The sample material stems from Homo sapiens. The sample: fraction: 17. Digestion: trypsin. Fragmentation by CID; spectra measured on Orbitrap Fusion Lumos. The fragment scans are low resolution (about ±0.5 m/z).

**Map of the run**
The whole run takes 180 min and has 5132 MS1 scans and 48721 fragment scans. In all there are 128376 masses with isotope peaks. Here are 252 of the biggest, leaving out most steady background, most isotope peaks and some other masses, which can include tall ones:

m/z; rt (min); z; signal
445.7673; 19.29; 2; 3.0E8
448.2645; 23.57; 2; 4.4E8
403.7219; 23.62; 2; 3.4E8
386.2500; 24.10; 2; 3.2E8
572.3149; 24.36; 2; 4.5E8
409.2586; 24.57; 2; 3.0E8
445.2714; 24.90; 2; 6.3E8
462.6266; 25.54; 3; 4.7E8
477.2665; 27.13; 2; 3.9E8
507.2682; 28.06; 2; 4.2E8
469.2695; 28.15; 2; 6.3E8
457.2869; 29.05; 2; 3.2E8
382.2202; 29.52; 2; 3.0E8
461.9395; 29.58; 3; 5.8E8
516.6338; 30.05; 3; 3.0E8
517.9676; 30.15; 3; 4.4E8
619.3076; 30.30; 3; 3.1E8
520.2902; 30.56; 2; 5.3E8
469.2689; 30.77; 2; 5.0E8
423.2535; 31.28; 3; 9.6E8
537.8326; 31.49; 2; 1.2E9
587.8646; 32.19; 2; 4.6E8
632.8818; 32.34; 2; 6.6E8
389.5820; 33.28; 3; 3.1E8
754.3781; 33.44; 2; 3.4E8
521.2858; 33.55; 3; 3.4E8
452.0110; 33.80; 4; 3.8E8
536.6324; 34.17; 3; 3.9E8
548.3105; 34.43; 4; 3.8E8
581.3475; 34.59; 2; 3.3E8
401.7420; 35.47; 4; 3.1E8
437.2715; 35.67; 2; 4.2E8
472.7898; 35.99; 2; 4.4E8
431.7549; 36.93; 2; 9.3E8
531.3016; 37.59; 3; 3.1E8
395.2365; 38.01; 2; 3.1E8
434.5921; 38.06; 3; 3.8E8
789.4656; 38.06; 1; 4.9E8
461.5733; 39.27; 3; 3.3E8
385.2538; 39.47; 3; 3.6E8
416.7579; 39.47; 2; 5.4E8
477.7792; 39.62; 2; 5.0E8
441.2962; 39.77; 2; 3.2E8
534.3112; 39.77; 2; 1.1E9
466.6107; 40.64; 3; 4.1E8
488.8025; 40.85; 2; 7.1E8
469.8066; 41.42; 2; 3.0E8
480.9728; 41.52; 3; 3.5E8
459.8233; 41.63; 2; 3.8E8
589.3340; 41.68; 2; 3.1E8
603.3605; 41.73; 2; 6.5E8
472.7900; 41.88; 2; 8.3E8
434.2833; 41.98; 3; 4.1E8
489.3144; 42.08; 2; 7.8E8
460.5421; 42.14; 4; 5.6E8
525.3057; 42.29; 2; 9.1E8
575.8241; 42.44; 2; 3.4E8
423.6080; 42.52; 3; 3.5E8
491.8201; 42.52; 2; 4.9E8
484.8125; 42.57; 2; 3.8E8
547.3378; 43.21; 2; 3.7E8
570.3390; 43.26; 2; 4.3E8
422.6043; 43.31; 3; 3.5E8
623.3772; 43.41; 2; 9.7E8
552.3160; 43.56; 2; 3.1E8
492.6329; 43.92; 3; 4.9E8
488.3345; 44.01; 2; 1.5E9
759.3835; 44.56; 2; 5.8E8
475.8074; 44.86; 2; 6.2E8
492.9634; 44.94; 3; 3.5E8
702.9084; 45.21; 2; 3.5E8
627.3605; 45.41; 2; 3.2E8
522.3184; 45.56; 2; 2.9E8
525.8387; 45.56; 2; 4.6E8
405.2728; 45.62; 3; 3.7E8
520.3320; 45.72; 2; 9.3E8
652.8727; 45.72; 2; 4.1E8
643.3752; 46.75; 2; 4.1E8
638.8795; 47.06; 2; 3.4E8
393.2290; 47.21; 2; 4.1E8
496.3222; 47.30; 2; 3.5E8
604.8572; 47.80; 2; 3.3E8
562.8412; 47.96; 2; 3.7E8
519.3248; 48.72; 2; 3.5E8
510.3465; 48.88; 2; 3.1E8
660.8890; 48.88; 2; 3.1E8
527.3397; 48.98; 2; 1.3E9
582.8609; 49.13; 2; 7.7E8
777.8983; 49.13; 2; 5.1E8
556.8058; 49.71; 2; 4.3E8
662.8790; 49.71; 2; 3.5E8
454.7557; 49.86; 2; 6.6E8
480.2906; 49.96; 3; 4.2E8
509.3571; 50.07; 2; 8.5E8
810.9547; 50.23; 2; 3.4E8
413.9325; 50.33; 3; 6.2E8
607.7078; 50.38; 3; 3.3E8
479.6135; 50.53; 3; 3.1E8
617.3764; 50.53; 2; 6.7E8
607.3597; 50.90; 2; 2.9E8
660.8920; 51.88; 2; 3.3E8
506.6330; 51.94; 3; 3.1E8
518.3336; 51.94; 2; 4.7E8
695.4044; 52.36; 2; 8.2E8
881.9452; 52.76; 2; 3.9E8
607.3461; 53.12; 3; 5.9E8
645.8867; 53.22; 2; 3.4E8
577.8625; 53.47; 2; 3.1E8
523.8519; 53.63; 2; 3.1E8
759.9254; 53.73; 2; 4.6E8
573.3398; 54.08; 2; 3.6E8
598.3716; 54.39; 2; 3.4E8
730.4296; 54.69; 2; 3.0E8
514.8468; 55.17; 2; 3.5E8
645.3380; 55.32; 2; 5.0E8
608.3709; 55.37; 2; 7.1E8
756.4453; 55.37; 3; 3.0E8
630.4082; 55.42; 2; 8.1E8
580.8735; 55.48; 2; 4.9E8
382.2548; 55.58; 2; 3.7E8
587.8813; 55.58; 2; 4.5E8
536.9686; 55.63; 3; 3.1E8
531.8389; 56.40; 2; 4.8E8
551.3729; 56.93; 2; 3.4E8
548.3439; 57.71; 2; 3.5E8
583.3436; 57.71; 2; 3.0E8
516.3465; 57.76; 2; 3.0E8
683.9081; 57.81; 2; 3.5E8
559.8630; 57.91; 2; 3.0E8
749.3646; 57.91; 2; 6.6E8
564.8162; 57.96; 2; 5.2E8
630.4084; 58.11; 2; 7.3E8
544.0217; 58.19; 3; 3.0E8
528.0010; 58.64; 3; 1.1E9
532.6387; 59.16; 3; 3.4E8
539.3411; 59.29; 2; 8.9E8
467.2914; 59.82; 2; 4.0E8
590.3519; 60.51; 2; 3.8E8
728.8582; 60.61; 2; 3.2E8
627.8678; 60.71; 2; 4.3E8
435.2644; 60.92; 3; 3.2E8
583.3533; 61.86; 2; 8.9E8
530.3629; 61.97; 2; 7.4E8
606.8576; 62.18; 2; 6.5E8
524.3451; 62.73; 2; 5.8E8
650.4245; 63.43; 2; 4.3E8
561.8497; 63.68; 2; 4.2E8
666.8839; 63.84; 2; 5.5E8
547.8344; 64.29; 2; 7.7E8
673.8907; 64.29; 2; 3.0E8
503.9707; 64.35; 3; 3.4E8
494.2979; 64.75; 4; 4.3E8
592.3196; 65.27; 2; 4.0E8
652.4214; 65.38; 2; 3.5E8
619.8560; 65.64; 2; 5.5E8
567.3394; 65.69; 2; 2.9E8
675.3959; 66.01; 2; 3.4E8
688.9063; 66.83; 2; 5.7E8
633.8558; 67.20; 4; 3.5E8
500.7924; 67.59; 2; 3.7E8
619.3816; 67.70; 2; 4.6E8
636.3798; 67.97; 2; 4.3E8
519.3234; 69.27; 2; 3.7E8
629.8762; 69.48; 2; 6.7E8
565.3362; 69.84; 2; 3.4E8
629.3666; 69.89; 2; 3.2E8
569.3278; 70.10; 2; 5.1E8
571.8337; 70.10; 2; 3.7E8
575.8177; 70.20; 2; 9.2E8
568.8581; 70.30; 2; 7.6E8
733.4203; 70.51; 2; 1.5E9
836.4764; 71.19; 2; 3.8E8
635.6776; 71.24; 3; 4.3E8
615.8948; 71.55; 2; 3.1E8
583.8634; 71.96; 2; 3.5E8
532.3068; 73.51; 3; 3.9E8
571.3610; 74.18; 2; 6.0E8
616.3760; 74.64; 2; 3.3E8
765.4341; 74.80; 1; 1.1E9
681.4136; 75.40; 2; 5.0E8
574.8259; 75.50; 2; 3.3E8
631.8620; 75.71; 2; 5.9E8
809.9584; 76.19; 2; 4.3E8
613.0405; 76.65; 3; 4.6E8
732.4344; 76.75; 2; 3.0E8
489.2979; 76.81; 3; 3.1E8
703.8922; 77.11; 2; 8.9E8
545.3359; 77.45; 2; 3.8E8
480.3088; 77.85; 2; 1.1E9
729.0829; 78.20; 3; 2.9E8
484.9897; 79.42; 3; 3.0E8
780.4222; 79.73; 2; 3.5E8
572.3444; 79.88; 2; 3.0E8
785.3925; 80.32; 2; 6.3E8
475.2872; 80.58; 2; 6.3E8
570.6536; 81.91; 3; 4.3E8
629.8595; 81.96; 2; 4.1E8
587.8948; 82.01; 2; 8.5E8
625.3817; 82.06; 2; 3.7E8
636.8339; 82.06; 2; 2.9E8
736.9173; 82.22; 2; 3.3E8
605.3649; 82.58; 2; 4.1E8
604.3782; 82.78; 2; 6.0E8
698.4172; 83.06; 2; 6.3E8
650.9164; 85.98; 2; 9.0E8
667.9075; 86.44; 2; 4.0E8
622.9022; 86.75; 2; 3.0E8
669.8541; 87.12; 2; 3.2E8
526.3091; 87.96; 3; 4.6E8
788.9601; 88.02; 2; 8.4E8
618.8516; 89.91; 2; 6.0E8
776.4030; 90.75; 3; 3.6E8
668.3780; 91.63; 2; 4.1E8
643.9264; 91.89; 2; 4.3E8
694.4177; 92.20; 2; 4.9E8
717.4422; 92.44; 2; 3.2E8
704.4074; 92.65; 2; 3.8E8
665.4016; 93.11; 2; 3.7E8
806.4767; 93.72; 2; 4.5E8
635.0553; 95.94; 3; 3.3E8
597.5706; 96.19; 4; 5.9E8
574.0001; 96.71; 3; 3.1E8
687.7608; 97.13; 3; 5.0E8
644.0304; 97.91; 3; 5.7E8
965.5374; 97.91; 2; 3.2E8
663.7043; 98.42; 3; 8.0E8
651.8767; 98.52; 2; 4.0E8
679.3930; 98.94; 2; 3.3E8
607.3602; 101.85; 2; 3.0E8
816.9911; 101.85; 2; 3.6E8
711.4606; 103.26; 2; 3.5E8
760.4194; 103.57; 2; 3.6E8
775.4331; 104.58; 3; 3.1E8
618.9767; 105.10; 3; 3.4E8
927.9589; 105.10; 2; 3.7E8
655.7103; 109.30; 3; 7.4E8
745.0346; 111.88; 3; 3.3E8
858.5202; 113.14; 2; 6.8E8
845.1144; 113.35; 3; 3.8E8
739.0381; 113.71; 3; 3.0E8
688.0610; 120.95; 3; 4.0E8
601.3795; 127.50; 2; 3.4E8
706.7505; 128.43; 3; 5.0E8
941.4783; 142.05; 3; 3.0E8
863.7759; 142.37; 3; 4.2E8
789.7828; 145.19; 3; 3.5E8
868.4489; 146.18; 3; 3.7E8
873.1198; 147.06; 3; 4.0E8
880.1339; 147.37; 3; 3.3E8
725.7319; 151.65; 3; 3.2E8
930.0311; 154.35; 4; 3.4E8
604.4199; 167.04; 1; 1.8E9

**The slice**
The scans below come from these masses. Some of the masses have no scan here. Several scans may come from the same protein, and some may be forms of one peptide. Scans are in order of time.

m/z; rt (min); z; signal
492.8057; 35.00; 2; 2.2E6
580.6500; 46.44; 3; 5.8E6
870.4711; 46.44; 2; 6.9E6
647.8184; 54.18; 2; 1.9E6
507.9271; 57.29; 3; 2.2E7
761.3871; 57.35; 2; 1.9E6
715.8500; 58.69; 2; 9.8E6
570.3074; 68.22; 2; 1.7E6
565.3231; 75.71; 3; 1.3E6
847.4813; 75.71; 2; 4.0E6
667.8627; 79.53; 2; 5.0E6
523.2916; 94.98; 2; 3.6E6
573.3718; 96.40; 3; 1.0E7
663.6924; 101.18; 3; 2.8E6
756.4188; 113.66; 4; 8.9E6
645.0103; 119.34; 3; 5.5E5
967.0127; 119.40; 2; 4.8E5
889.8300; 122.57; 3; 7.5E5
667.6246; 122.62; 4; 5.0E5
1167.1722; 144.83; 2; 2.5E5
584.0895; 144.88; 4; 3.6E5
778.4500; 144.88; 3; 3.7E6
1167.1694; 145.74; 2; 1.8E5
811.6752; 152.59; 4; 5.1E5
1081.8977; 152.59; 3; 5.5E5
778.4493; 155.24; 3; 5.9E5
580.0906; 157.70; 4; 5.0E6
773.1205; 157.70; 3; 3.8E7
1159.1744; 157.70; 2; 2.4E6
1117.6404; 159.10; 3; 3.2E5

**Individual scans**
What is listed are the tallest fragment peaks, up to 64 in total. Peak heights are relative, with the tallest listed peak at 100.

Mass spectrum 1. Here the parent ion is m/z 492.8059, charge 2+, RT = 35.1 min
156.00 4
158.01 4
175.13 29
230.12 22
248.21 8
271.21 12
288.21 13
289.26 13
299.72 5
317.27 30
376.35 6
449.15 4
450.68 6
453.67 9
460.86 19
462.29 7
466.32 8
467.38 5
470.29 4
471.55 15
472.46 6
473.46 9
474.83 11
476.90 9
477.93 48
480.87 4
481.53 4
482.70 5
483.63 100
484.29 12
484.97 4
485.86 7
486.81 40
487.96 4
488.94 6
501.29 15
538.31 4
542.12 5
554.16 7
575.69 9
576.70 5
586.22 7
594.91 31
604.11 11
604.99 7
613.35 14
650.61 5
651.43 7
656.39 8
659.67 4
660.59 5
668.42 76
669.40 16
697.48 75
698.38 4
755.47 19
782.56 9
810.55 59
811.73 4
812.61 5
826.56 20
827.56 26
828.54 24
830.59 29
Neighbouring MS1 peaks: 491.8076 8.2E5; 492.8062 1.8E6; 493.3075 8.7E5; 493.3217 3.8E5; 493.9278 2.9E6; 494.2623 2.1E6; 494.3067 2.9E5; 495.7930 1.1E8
Fragment assignments: 158.01 y1-NH3+, 175.13 y1+, 271.21 y2-NH3+, 288.21 y2+, 317.27 b1+, 466.32 y4-H2O+, 483.63 prec-H2O++, 484.29 y4+, 501.29 b3+, 651.43 y6-NH3+, 668.42 y6+, 669.40 y6+ isotope, 697.48 b5+, 698.38 b5+ isotope, 782.56 a6+, 810.55 b6+, 811.73 b6+ isotope
Ranking: {"(+229.16)-SPSPVLR": "90%"}

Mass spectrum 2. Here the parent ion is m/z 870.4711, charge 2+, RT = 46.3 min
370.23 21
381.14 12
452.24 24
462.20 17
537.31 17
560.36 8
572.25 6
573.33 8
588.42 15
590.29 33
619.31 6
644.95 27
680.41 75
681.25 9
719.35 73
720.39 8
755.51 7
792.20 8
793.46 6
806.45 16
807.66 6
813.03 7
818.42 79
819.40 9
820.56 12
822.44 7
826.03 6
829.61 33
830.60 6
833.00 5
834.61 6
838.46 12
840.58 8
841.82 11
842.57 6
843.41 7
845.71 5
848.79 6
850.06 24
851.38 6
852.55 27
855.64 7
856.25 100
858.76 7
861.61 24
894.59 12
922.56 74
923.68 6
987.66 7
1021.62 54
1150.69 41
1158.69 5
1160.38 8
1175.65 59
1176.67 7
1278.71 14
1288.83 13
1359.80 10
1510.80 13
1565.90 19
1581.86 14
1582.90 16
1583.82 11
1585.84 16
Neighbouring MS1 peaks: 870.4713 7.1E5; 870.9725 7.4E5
Fragment assignments: 381.14 b1+, 452.24 b2+, 462.20 y4+, 537.31 a3+, 572.25 y5-H2O+, 573.33 y5-NH3+, 588.42 y8++, 590.29 y5+, 644.95 y9++, 680.41 y10++, 719.35 y6+, 720.39 y6+ isotope, 818.42 y7+, 819.40 y7+ isotope, 861.61 prec-H2O++, 894.59 a4+, 922.56 b4+, 923.68 b4+ isotope, 1021.62 b5+, 1150.69 b6+, 1158.69 y8-NH3+, 1175.65 y8+, 1176.67 y8+ isotope, 1278.71 b7+, 1288.83 y9+, 1359.80 y10+, 1565.90 b10+
Ranking: {"(+229.16)-C(+47.98)AIK(+229.16)VEQSAER": "90%"}

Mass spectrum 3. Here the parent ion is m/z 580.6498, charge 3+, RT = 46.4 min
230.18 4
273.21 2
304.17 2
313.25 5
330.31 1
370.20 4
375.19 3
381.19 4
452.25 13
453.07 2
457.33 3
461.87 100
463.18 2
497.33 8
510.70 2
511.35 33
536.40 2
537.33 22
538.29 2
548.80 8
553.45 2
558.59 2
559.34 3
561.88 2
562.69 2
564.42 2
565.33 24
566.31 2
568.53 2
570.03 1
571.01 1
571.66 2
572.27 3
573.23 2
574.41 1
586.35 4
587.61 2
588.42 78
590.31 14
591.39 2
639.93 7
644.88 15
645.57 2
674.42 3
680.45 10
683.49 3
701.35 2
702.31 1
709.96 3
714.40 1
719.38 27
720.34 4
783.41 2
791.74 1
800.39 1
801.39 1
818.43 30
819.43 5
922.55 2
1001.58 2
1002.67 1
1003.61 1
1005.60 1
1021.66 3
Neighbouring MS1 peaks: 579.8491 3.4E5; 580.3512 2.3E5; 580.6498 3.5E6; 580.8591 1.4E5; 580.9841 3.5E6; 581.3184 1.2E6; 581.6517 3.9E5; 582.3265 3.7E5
The same neutral mass as scan 2, in a different charge state and at about the same time. The peaks in common include that scan's b4+, b5+, y5+, y6+, y7+, y8++, y9++ and y10++.
Fragment assignments: 304.17 y2+, 375.19 y3+, 381.19 b1+, 452.25 b2+, 453.07 b2+ isotope, 461.87 b4++, 511.35 b5++, 537.33 a3+, 565.33 b3+, 566.31 b3+ isotope, 572.27 y5-H2O+, 588.42 y8++, 590.31 y5+, 591.39 y5+ isotope, 639.93 b7++, 644.88 y9++, 674.42 b8-H2O++, 680.45 y10++, 683.49 b8++, 701.35 y6-H2O+, 702.31 y6-H2O+ isotope, 709.96 b9-H2O++, 719.38 y6+, 720.34 y6+ isotope, 783.41 b10++, 818.43 y7+, 819.43 y7+ isotope, 922.55 b4+, 1021.66 b5+
Ranking: {"(+229.16)-C(+47.98)AIK(+229.16)VEQSAER": "90%"}

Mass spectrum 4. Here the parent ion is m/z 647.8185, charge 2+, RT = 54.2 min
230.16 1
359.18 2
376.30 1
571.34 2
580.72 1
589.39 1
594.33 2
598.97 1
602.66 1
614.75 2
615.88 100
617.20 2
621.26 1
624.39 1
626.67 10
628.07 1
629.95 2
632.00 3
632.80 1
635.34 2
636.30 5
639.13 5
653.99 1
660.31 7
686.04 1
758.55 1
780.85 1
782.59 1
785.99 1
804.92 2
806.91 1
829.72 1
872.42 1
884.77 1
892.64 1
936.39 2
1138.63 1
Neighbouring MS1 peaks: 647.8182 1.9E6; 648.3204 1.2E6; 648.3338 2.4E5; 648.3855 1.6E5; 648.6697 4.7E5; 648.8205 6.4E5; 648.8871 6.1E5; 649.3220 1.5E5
Fragment assignments: 635.34 y5+, 660.31 b3+
Ranking: {"(+229.16)-EWDM(+15.99)EALR": "90%"}

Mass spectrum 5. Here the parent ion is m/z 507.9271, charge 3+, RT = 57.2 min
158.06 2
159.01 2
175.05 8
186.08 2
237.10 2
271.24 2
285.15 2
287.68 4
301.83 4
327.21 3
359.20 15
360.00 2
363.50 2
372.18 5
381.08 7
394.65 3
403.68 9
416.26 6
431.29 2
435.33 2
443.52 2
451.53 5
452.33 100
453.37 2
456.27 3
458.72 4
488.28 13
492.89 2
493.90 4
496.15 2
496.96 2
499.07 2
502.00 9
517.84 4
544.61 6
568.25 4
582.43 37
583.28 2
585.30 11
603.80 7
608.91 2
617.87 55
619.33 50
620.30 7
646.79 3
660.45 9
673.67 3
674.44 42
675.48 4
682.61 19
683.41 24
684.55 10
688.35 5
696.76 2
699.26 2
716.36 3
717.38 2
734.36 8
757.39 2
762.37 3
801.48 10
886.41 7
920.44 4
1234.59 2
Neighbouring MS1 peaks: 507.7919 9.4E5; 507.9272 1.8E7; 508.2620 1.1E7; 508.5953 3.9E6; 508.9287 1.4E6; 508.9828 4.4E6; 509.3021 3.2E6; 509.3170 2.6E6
Fragment assignments: 159.01 immonium W, 175.05 y1+, 237.10 b2++, 271.24 y2-NH3+, 359.20 y3+, 394.65 b4++, 452.33 b5++, 456.27 b2-NH3+, 488.28 y4+, 502.00 prec-H2O+++, 517.84 b6++, 582.43 b7++, 585.30 b3-NH3+, 608.91 b8-H2O++, 617.87 b8++, 619.33 y5+, 620.30 y5+ isotope, 674.44 b9++, 716.36 y6-H2O+, 734.36 y6+, 886.41 b5-NH3+, 920.44 y7+, 1234.59 b8+
Ranking: {"(+229.16)-SREWDMEALR": "99%"}

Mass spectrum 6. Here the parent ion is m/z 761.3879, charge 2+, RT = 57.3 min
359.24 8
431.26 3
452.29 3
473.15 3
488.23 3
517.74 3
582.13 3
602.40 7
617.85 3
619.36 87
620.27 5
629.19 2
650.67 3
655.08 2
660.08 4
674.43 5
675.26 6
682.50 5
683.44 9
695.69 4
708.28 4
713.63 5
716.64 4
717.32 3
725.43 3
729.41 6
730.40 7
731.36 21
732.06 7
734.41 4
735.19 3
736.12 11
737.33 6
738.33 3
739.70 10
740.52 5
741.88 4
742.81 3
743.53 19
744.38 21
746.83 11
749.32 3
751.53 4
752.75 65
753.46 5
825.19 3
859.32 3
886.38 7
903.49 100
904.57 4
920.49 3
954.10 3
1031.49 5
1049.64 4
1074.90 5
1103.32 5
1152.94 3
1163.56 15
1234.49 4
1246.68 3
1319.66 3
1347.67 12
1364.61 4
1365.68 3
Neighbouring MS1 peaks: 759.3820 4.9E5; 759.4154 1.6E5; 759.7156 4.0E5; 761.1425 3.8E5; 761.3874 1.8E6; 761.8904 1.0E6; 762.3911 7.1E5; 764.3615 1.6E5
Same neutral mass as scan 5, in a different charge state and at about the same time. Recurring here: that scan's y3+, y4+, y5+, y6+ and y7+.
Fragment assignments: 359.24 y3+, 488.23 y4+, 602.40 b3+, 619.36 y5+, 620.27 y5+ isotope, 717.32 y6-NH3+, 734.41 y6+, 752.75 prec-H2O++, 886.38 b5-NH3+, 903.49 b5+, 904.57 b5+ isotope, 920.49 y7+, 1031.49 y8-H2O+, 1049.64 y8+, 1163.56 b7+, 1319.66 a9+, 1347.67 b9+
Ranking: {"(+229.16)-SREWDMEALR": "99%"}

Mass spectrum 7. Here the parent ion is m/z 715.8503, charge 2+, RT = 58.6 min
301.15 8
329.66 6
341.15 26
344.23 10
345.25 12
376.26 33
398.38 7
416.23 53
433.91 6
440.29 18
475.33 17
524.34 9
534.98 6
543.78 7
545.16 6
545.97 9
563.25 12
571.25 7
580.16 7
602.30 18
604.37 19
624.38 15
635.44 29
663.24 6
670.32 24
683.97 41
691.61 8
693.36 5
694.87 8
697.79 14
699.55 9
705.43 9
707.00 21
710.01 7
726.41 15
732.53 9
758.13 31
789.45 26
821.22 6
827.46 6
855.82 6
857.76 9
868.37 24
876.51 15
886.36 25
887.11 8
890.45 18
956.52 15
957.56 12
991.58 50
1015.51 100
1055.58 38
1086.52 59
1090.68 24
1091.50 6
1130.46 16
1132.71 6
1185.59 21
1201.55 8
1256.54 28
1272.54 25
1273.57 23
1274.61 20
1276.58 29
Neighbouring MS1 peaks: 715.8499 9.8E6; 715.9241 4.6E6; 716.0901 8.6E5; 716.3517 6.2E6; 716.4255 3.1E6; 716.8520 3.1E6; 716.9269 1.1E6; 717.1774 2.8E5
Fragment assignments: 301.15 b1+, 345.25 y3+, 416.23 b2+, 563.25 b3+, 705.43 y6+, 707.00 prec-H2O++, 726.41 b4+, 868.37 y7+, 886.36 b5+, 1015.51 y8+, 1086.52 b7+, 1130.46 y9+, 1185.59 b8+, 1256.54 b9+
Ranking: {"(+229.16)-ADFYC(+57.02)AEVAR": "99%"}

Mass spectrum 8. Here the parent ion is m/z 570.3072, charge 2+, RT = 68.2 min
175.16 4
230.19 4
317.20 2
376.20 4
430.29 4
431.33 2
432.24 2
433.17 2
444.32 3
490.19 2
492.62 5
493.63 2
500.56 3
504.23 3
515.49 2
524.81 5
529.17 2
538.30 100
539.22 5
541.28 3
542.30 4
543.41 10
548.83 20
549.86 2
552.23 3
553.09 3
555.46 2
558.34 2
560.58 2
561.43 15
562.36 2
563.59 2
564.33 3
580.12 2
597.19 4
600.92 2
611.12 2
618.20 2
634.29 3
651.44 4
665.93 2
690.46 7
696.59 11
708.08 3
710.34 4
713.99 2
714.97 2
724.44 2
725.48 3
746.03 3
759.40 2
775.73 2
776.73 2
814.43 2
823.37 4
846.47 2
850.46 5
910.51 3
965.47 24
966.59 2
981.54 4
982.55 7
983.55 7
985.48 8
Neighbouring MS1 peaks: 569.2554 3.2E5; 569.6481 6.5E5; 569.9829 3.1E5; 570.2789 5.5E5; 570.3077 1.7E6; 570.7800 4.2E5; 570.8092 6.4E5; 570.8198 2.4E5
Fragment assignments: 175.16 y1+, 430.29 b2+, 433.17 y3-NH3+, 515.49 a3+, 543.41 b3+, 561.43 prec-H2O++, 597.19 y4+, 690.46 b4+, 710.34 y5+, 823.37 y6+, 850.46 b5+, 965.47 b6+, 966.59 b6+ isotope
Ranking: {"(+229.16)-SLLFC(+57.02)DR": "99%"}

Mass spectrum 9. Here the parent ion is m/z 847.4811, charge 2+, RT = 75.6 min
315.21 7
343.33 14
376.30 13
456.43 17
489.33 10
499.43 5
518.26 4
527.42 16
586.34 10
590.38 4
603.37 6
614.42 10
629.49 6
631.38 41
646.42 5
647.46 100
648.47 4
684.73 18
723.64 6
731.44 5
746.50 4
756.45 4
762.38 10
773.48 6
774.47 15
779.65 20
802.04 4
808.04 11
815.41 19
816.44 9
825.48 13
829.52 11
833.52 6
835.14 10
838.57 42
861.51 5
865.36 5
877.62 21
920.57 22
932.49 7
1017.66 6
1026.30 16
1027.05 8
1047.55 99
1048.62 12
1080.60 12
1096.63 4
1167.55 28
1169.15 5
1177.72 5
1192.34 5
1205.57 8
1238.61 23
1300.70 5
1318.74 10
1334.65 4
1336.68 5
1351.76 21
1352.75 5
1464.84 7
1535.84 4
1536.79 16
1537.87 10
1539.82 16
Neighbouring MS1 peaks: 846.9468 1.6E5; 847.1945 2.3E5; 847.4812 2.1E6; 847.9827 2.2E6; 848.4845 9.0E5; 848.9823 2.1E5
Fragment assignments: 315.21 a1+, 343.33 b1+, 376.30 y1+, 456.43 b2+, 489.33 y2+, 499.43 a3+, 527.42 b3+, 590.38 y3+, 614.42 b4+, 629.49 y4-H2O+, 647.46 y4+, 648.47 y4+ isotope, 746.50 a5+, 756.45 b5-H2O+, 762.38 y5+, 774.47 b5+, 838.57 prec-H2O++, 861.51 b6+, 920.57 y7+, 932.49 b7+, 1047.55 b8+, 1048.62 b8+ isotope, 1080.60 y8+, 1167.55 y9+, 1177.72 a10+, 1205.57 b10+, 1238.61 y10+, 1300.70 b11-H2O+, 1318.74 b11+, 1334.65 y11-NH3+, 1351.76 y11+, 1352.75 y11+ isotope
Ranking: {"(+229.16)-LLASC(+57.02)SADGTLK(+229.16)": "99%"}

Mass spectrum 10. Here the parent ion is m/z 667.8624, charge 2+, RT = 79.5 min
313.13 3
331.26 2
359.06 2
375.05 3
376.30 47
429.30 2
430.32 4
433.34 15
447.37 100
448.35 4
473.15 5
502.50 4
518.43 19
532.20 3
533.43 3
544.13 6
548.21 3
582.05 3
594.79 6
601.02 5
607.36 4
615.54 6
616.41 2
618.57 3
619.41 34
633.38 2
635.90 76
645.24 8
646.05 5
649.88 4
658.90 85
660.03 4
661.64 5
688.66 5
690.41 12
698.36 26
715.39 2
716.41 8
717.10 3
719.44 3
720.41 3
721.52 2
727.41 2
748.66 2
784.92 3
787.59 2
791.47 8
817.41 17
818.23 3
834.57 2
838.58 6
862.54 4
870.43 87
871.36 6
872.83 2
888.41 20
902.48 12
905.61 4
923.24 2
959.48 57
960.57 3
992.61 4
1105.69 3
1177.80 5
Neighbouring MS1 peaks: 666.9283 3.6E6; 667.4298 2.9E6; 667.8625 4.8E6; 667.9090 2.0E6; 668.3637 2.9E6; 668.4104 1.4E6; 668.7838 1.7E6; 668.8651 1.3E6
Fragment assignments: 376.30 y1+, 429.30 y2-H2O+, 430.32 y2-NH3+, 447.37 y2+, 448.35 y2+ isotope, 473.15 b4+, 518.43 y3+, 619.41 y4+, 645.24 b6+, 658.90 prec-H2O++, 690.41 y5+, 698.36 b7-H2O+, 716.41 b7+, 791.47 y6+, 817.41 b8+, 818.23 b8+ isotope, 862.54 y7+, 870.43 b9-H2O+, 871.36 b9-H2O+ isotope, 888.41 b9+, 959.48 b10+, 960.57 b10+ isotope
Ranking: {"(+42.01)-MEAVATATAAK(+229.16)": "99%"}

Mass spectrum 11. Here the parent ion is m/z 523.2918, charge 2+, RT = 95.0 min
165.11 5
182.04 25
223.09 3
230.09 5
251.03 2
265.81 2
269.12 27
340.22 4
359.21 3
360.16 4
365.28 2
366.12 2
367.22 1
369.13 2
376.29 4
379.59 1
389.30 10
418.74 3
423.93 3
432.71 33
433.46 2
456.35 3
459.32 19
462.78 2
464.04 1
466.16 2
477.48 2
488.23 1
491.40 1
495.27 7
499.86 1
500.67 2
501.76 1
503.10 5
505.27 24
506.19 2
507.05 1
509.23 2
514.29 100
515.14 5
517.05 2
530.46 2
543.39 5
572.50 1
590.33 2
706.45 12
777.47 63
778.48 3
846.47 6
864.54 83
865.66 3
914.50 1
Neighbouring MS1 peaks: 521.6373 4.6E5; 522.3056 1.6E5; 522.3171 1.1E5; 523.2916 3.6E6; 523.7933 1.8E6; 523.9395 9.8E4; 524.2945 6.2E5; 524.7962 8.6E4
Fragment assignments: 165.11 y1-NH3+, 182.04 y1+, 251.03 y2-H2O+, 269.12 y2+, 340.22 y3+, 456.35 b2+, 514.29 prec-H2O++, 543.39 b3+, 590.33 y5+, 706.45 b4+, 777.47 b5+, 778.48 b5+ isotope, 846.47 b6-H2O+, 864.54 b6+, 865.66 b6+ isotope
Ranking: {"(+229.16)-LLSYASY": "98%"}

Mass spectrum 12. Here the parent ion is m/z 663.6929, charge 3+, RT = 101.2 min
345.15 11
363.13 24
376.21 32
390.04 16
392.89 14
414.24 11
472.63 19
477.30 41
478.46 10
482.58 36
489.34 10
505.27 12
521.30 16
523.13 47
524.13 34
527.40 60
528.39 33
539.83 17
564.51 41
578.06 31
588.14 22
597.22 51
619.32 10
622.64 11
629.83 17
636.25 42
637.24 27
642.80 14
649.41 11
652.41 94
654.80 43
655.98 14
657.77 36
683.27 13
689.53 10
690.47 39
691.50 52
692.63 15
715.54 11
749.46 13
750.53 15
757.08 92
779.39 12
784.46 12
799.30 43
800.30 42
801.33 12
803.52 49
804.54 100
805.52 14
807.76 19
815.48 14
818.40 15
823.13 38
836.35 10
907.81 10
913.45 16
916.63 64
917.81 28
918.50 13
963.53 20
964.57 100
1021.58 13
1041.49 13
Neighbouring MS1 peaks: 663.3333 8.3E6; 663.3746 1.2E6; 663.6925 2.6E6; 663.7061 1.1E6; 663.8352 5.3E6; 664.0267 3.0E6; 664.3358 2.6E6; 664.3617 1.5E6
Fragment assignments: 345.15 b1+, 376.21 y1+, 489.34 y2+, 523.13 b6++, 588.14 b7++, 652.41 y3+, 657.77 prec-H2O+++, 749.46 y9++, 807.76 b10++, 815.48 y4+, 823.13 y10++
Ranking: {"(+229.16)-DFPNRWEYYLK(+229.16)": "98%"}

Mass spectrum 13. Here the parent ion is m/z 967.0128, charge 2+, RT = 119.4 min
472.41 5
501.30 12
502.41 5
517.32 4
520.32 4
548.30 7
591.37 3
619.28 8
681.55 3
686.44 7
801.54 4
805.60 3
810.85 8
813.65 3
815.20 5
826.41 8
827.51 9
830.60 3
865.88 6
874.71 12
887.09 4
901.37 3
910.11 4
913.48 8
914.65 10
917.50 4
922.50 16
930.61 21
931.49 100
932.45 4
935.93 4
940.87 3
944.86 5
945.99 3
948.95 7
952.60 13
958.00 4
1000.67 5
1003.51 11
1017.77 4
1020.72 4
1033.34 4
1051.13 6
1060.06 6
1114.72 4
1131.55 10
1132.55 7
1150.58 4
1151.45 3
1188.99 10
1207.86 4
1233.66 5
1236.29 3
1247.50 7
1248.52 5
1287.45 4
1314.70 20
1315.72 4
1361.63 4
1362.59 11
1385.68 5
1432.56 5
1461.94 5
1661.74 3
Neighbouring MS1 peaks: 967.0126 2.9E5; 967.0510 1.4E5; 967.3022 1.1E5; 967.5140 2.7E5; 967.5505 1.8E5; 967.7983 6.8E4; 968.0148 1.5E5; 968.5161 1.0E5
Fragment assignments: 520.32 a4+, 548.30 b4+, 591.37 a5+, 619.28 b5+, 686.44 y6+, 874.71 b8+, 913.48 y8-NH3+, 930.61 y8+, 958.00 prec-H2O++, 1003.51 b9+, 1247.50 b11+, 1248.52 b11+ isotope, 1314.70 y12+, 1315.72 y12+ isotope, 1385.68 y13+, 1661.74 b15+
Ranking: {"(+229.16)-GGGFAPGTEPFPGLFPR": "90%"}

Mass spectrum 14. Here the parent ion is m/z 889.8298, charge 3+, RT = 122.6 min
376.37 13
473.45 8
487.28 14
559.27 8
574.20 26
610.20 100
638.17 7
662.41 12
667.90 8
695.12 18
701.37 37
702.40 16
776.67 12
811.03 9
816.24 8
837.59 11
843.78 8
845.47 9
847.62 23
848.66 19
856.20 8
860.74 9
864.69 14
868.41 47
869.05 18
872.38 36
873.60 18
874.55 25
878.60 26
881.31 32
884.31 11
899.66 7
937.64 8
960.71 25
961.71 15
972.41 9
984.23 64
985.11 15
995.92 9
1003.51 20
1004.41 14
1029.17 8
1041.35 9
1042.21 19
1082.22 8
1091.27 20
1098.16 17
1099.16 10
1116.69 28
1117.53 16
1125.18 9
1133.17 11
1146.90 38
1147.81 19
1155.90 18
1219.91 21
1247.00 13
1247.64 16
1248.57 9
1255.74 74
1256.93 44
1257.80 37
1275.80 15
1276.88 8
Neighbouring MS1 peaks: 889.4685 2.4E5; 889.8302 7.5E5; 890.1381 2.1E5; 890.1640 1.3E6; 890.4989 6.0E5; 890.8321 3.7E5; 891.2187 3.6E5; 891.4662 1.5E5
Fragment assignments: 376.37 y1+, 487.28 b2+, 559.27 b8++, 695.12 y7++ or y13+++, 701.37 b4+, 702.40 b4+ isotope, 776.67 y8++, 845.47 b12-H2O++, 847.62 y3+, 872.38 b6+, 960.71 y4+, 961.71 y4+ isotope, 984.23 y12++, 1003.51 b7+, 1004.41 b7+ isotope, 1091.27 y14++, 1116.69 b8+, 1117.53 b8+ isotope, 1146.90 y5+ or b15++, 1155.90 y15++, 1275.80 y6+, 1276.88 y6+ isotope
Ranking: {"(+229.16)-QEVDNGMLYLEWINK(+229.16)K(+229.16)": "99%"}

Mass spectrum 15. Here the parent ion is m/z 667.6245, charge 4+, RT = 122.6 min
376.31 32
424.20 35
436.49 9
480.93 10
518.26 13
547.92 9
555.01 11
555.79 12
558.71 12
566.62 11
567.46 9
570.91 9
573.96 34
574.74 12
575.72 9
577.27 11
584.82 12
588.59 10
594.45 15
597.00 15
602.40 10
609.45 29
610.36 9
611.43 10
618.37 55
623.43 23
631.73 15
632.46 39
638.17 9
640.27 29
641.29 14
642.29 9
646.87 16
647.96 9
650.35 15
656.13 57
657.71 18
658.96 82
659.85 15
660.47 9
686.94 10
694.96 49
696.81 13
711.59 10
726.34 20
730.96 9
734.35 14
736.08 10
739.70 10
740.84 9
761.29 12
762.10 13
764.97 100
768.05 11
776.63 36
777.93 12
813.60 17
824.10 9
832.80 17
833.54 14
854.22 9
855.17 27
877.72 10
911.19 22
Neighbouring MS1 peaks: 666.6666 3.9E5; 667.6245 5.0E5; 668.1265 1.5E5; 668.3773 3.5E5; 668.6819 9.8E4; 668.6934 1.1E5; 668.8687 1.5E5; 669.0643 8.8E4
Fragment assignments: 376.31 y1+, 424.20 y3++, 573.96 y5++, 618.37 y11+++, 640.27 b9++, 694.96 y13+++ or y7++, 696.81 b10++, 776.63 y8++, 911.19 b13++
Ranking: {"(+229.16)-QEVDNGMLYLEWINK(+229.16)K(+229.16)": "99%"}

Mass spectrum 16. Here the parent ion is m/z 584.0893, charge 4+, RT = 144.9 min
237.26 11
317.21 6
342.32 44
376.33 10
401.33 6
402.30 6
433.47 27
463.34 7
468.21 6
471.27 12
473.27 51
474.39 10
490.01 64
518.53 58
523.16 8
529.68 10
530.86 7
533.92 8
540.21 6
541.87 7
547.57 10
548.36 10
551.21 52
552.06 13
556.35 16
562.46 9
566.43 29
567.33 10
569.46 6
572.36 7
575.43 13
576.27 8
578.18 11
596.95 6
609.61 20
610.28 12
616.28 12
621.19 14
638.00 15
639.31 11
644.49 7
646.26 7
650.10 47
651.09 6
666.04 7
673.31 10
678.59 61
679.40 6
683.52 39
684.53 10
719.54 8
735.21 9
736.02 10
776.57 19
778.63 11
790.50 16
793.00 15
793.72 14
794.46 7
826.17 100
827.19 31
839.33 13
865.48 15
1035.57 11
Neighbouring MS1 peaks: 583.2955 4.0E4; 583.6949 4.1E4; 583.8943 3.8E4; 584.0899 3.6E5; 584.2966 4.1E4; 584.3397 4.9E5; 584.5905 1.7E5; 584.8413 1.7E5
Fragment assignments: 237.26 y2++, 342.32 y4++, 376.33 y1+, 473.27 y2+, 474.39 y2+ isotope, 490.01 b6++ or b2+, 569.46 y3-NH3+, 638.00 b10++, 650.10 y10++, 678.59 y11++, 683.52 y4+, 684.53 y4+ isotope, 719.54 b11++, 735.21 y12++, 776.57 b12++, 826.17 b13++, 865.48 b5+, 1035.57 b7+
Ranking: {"(+229.16)-LFEM(+15.99)VLGPAAYNVPLPK(+229.16)": "90%"}

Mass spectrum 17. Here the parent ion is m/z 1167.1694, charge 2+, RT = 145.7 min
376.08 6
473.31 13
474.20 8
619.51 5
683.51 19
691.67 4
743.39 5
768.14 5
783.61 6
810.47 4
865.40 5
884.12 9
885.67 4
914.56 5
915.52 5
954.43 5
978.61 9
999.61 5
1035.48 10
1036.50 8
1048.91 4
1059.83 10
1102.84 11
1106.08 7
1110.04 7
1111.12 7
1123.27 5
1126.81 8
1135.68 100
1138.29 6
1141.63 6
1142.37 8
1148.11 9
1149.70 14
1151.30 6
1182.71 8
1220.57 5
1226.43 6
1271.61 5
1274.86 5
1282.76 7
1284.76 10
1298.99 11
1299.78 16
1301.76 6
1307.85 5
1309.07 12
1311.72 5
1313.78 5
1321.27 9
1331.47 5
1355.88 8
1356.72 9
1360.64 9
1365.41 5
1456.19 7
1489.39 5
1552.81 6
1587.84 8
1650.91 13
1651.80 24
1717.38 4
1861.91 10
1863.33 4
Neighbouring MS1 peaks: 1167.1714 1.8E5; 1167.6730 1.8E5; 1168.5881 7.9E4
The same neutral mass as scan 16, at another charge. Recurring here: that scan's b5+, b7+, y2+ and y4+.
Fragment assignments: 473.31 y2+, 619.51 b3+, 683.51 y4+, 865.40 b5+, 978.61 b6+, 1035.48 b7+, 1036.50 b7+ isotope, 1059.83 y7+, 1274.86 b10+, 1298.99 y10+, 1355.88 y11+, 1650.91 b13+
Ranking: {"(+229.16)-LFEM(+15.99)VLGPAAYNVPLPK(+229.16)": "90%"}

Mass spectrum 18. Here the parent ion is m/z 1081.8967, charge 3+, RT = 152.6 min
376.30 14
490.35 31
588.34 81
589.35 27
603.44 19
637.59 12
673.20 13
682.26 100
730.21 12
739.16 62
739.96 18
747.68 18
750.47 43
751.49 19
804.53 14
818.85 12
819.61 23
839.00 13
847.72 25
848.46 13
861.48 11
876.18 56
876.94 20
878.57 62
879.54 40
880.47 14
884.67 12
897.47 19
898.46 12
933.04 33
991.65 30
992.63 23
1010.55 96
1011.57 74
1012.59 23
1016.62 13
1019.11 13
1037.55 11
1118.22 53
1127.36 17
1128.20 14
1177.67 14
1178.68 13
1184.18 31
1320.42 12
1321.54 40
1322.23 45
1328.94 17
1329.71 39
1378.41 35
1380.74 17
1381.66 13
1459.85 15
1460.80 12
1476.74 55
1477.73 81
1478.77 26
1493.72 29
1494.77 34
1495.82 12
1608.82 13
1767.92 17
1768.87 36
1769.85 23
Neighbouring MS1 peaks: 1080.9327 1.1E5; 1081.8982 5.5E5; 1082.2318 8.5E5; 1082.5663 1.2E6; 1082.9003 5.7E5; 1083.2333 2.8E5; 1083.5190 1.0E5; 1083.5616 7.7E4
Fragment assignments: 376.30 y1+, 490.35 y2+, 588.34 b3+, 589.35 b3+ isotope, 603.44 y3+, 739.16 y10++, 747.68 b12++, 750.47 y4+, 751.49 y4+ isotope, 804.53 b14++, 818.85 y11++, 847.72 y12++, 861.48 y5-NH3+, 876.18 y13++, 878.57 y5+, 879.54 y5+ isotope, 884.67 b15++, 897.47 b6+, 898.46 b6+ isotope, 991.65 y6+, 992.63 y6+ isotope, 1010.55 b7+, 1011.57 b7+ isotope, 1127.36 b19++, 1177.67 y7+, 1178.68 y7+ isotope, 1321.54 b22++, 1328.94 y22++, 1380.74 b11+, 1381.66 b11+ isotope, 1459.85 y10-NH3+, 1460.80 y10-NH3+ isotope, 1476.74 y10+, 1493.72 b12+, 1767.92 b15+
Ranking: {"(+229.16)-ETQPPDLPTTALGGC(+57.02)PSDWIQFLNK(+229.16)": "99%"}

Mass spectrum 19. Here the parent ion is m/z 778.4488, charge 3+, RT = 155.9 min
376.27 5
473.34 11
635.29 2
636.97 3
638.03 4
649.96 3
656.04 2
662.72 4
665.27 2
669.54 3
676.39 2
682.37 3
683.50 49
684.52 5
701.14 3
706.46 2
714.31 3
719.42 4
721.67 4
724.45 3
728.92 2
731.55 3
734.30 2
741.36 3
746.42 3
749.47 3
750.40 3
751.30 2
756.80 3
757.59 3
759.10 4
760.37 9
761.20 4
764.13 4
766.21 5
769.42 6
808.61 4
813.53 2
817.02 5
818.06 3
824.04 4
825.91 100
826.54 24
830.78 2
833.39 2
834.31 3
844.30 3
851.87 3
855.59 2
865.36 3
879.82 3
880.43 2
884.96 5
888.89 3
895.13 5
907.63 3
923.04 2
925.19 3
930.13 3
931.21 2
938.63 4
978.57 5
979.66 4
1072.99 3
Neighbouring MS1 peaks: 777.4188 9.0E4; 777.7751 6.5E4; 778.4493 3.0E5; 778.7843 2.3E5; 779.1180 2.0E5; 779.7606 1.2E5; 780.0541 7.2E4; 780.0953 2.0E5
Same neutral mass as scan 17, in a different charge state, but 10 min later. The peaks in common include scan 17's b6+, y2+ and y4+.
Fragment assignments: 376.27 y1+, 473.34 y2+, 683.50 y4+, 684.52 y4+ isotope, 825.91 b13++, 978.57 b6+
Ranking: {"(+229.16)-LFEM(+15.99)VLGPAAYNVPLPK(+229.16)": "90%"}

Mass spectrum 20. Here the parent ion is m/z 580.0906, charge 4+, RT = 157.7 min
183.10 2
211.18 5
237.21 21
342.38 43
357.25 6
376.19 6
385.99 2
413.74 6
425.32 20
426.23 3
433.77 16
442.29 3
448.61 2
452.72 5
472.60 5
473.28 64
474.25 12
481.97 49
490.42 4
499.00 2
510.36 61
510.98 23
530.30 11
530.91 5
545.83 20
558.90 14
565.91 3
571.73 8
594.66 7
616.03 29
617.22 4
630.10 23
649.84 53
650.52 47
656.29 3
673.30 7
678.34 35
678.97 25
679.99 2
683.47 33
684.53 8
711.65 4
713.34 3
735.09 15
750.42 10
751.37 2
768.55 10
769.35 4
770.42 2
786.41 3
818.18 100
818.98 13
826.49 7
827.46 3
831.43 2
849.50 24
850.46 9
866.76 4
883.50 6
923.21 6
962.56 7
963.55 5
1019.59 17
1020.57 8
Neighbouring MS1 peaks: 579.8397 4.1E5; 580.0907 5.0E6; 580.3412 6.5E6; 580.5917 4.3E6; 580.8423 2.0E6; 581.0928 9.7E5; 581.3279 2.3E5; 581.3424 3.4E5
Relative to scan 17, the neutral mass is about 15.99 Da lighter. The peaks in common include scan 17's y2+ and y4+. Shifted by that mass: that scan's b5+ to 849.50, b6+ to 962.56, b7+ to 1019.59.
Fragment assignments: 237.21 y2++, 342.38 y4++, 376.19 y1+, 425.32 b5++, 473.28 y2+, 474.25 y2+ isotope, 481.97 b6++, 490.42 b2+, 510.36 b7++, 530.30 y7++, 558.90 b8++, 565.91 y8++, 630.10 b10++, 649.84 y10++, 678.34 y11++, 683.47 y4+, 684.53 y4+ isotope, 735.09 y12++, 750.42 b4+, 751.37 b4+ isotope, 768.55 b12++, 818.18 b13++, 831.43 b5-H2O+, 849.50 b5+, 850.46 b5+ isotope, 923.21 b15++, 962.56 b6+, 963.55 b6+ isotope, 1019.59 b7+, 1020.57 b7+ isotope
Ranking: {"(+229.16)-LFEMVLGPAAYNVPLPK(+229.16)": "99%"}

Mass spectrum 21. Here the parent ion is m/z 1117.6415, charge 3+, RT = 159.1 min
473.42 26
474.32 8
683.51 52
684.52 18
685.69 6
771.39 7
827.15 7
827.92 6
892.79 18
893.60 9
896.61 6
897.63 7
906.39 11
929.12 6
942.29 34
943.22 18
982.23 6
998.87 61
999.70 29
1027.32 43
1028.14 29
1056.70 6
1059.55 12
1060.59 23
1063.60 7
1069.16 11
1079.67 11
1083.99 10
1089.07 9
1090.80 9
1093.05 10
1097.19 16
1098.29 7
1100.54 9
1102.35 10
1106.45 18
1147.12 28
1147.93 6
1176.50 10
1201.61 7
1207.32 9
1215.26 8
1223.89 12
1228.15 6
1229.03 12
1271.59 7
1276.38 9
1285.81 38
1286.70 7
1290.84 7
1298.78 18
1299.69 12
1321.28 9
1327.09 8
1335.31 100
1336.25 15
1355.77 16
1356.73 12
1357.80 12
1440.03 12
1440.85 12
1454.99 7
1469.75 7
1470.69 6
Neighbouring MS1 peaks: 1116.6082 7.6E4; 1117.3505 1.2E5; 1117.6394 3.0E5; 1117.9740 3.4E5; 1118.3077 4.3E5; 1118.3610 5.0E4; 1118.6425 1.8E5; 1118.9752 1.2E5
Relative to scan 20, this peptide measures about 1033.57 Da heavier. The peaks in common include scan 20's y2+ and y4+. Moved by the same mass, divided by the ion's charge: scan 20's b5++ to 942.29 (b12++ here), b6++ to 998.87 (b13++ here), b7++ to 1027.32 (b14++ here), b10++ to 1147.12 (b17++ here), b15++ to 1440.03 (b22++ here).
Fragment assignments: 473.42 y2+, 474.32 y2+ isotope, 683.51 y4+, 684.52 y4+ isotope, 827.15 b10++, 892.79 b11++, 896.61 y6+, 942.29 b12++, 998.87 b13++, 1027.32 b14++, 1059.55 y7+, 1102.35 b16-H2O++, 1147.12 b17++, 1201.61 y9+, 1228.15 b18++, 1276.38 b19-H2O++, 1298.78 y10+, 1299.69 y10+ isotope, 1355.77 y11+, 1356.73 y11+ isotope, 1440.03 b22++
Ranking: {"(+229.16)-TIPYSDK(+229.16)LFEMVLGPAAYNVPLPK(+229.16)": "90%"}

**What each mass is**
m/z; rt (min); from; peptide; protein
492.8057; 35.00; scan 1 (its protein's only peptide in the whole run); (+229.16)-SPSPVLR; EIF4G3 (rests on one peptide)
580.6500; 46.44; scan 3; (+229.16)-C(+47.98)AIK(+229.16)VEQSAER; AP2B1 (or a close relative)
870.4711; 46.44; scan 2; (+229.16)-C(+47.98)AIK(+229.16)VEQSAER; AP2B1 (or a close relative)
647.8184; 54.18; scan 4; (+229.16)-EWDM(+15.99)EALR; CKAP4
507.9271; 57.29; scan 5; (+229.16)-SREWDMEALR; CKAP4
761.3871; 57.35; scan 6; (+229.16)-SREWDMEALR; CKAP4
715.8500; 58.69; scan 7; (+229.16)-ADFYC(+57.02)AEVAR; CCDC97
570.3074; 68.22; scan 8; (+229.16)-SLLFC(+57.02)DR; APAF1
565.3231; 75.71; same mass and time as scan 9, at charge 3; (+229.16)-LLASC(+57.02)SADGTLK(+229.16); APAF1
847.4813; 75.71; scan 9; (+229.16)-LLASC(+57.02)SADGTLK(+229.16); APAF1
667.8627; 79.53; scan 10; (+42.01)-MEAVATATAAK(+229.16); CCDC97
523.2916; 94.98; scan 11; (+229.16)-LLSYASY; IMMT
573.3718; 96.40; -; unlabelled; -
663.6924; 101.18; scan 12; (+229.16)-DFPNRWEYYLK(+229.16); APAF1
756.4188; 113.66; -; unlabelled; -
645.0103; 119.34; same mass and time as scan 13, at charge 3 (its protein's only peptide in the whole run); (+229.16)-GGGFAPGTEPFPGLFPR; BCL11B (rests on one peptide)
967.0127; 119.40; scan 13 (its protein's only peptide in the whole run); (+229.16)-GGGFAPGTEPFPGLFPR; BCL11B (rests on one peptide)
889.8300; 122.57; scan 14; (+229.16)-QEVDNGMLYLEWINK(+229.16)K(+229.16); APAF1
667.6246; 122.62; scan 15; (+229.16)-QEVDNGMLYLEWINK(+229.16)K(+229.16); APAF1
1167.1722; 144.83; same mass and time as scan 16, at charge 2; (+229.16)-LFEM(+15.99)VLGPAAYNVPLPK(+229.16); IMMT
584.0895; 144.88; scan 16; (+229.16)-LFEM(+15.99)VLGPAAYNVPLPK(+229.16); IMMT
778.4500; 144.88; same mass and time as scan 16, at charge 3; (+229.16)-LFEM(+15.99)VLGPAAYNVPLPK(+229.16); IMMT
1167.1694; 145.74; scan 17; (+229.16)-LFEM(+15.99)VLGPAAYNVPLPK(+229.16); IMMT
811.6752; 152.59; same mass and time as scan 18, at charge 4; (+229.16)-ETQPPDLPTTALGGC(+57.02)PSDWIQFLNK(+229.16); MRC2
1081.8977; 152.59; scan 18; (+229.16)-ETQPPDLPTTALGGC(+57.02)PSDWIQFLNK(+229.16); MRC2
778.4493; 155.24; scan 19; (+229.16)-LFEM(+15.99)VLGPAAYNVPLPK(+229.16); IMMT
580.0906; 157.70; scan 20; (+229.16)-LFEMVLGPAAYNVPLPK(+229.16); IMMT
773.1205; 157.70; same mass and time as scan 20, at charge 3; (+229.16)-LFEMVLGPAAYNVPLPK(+229.16); IMMT
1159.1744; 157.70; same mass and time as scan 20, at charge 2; (+229.16)-LFEMVLGPAAYNVPLPK(+229.16); IMMT
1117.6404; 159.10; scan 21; (+229.16)-TIPYSDK(+229.16)LFEMVLGPAAYNVPLPK(+229.16); IMMT

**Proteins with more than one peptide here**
- Scans 4, 5 and 6: 2 peptides of Cytoskeleton-associated protein 4 (CKAP4, Q07065). These scans cover residues 302-311 of its 602 residues.
- Scans 7 and 10: 2 peptides of Coiled-coil domain-containing protein 97 (CCDC97, Q96F63). These scans cover residues 1-11 and 132-141 of its 343 residues.
- Scans 8, 9, 12, 14 and 15: 4 peptides of Apoptotic protease-activating factor 1 (APAF1, O14727). These scans cover residues 333-343, 422-428, 586-601 and 757-768 of its 1248 residues.
- Scans 11, 16, 17, 19, 20 and 21: 3 peptides of MICOS complex subunit MIC60 (IMMT, Q16891). These scans cover residues 78-101 and 690-696 of its 758 residues.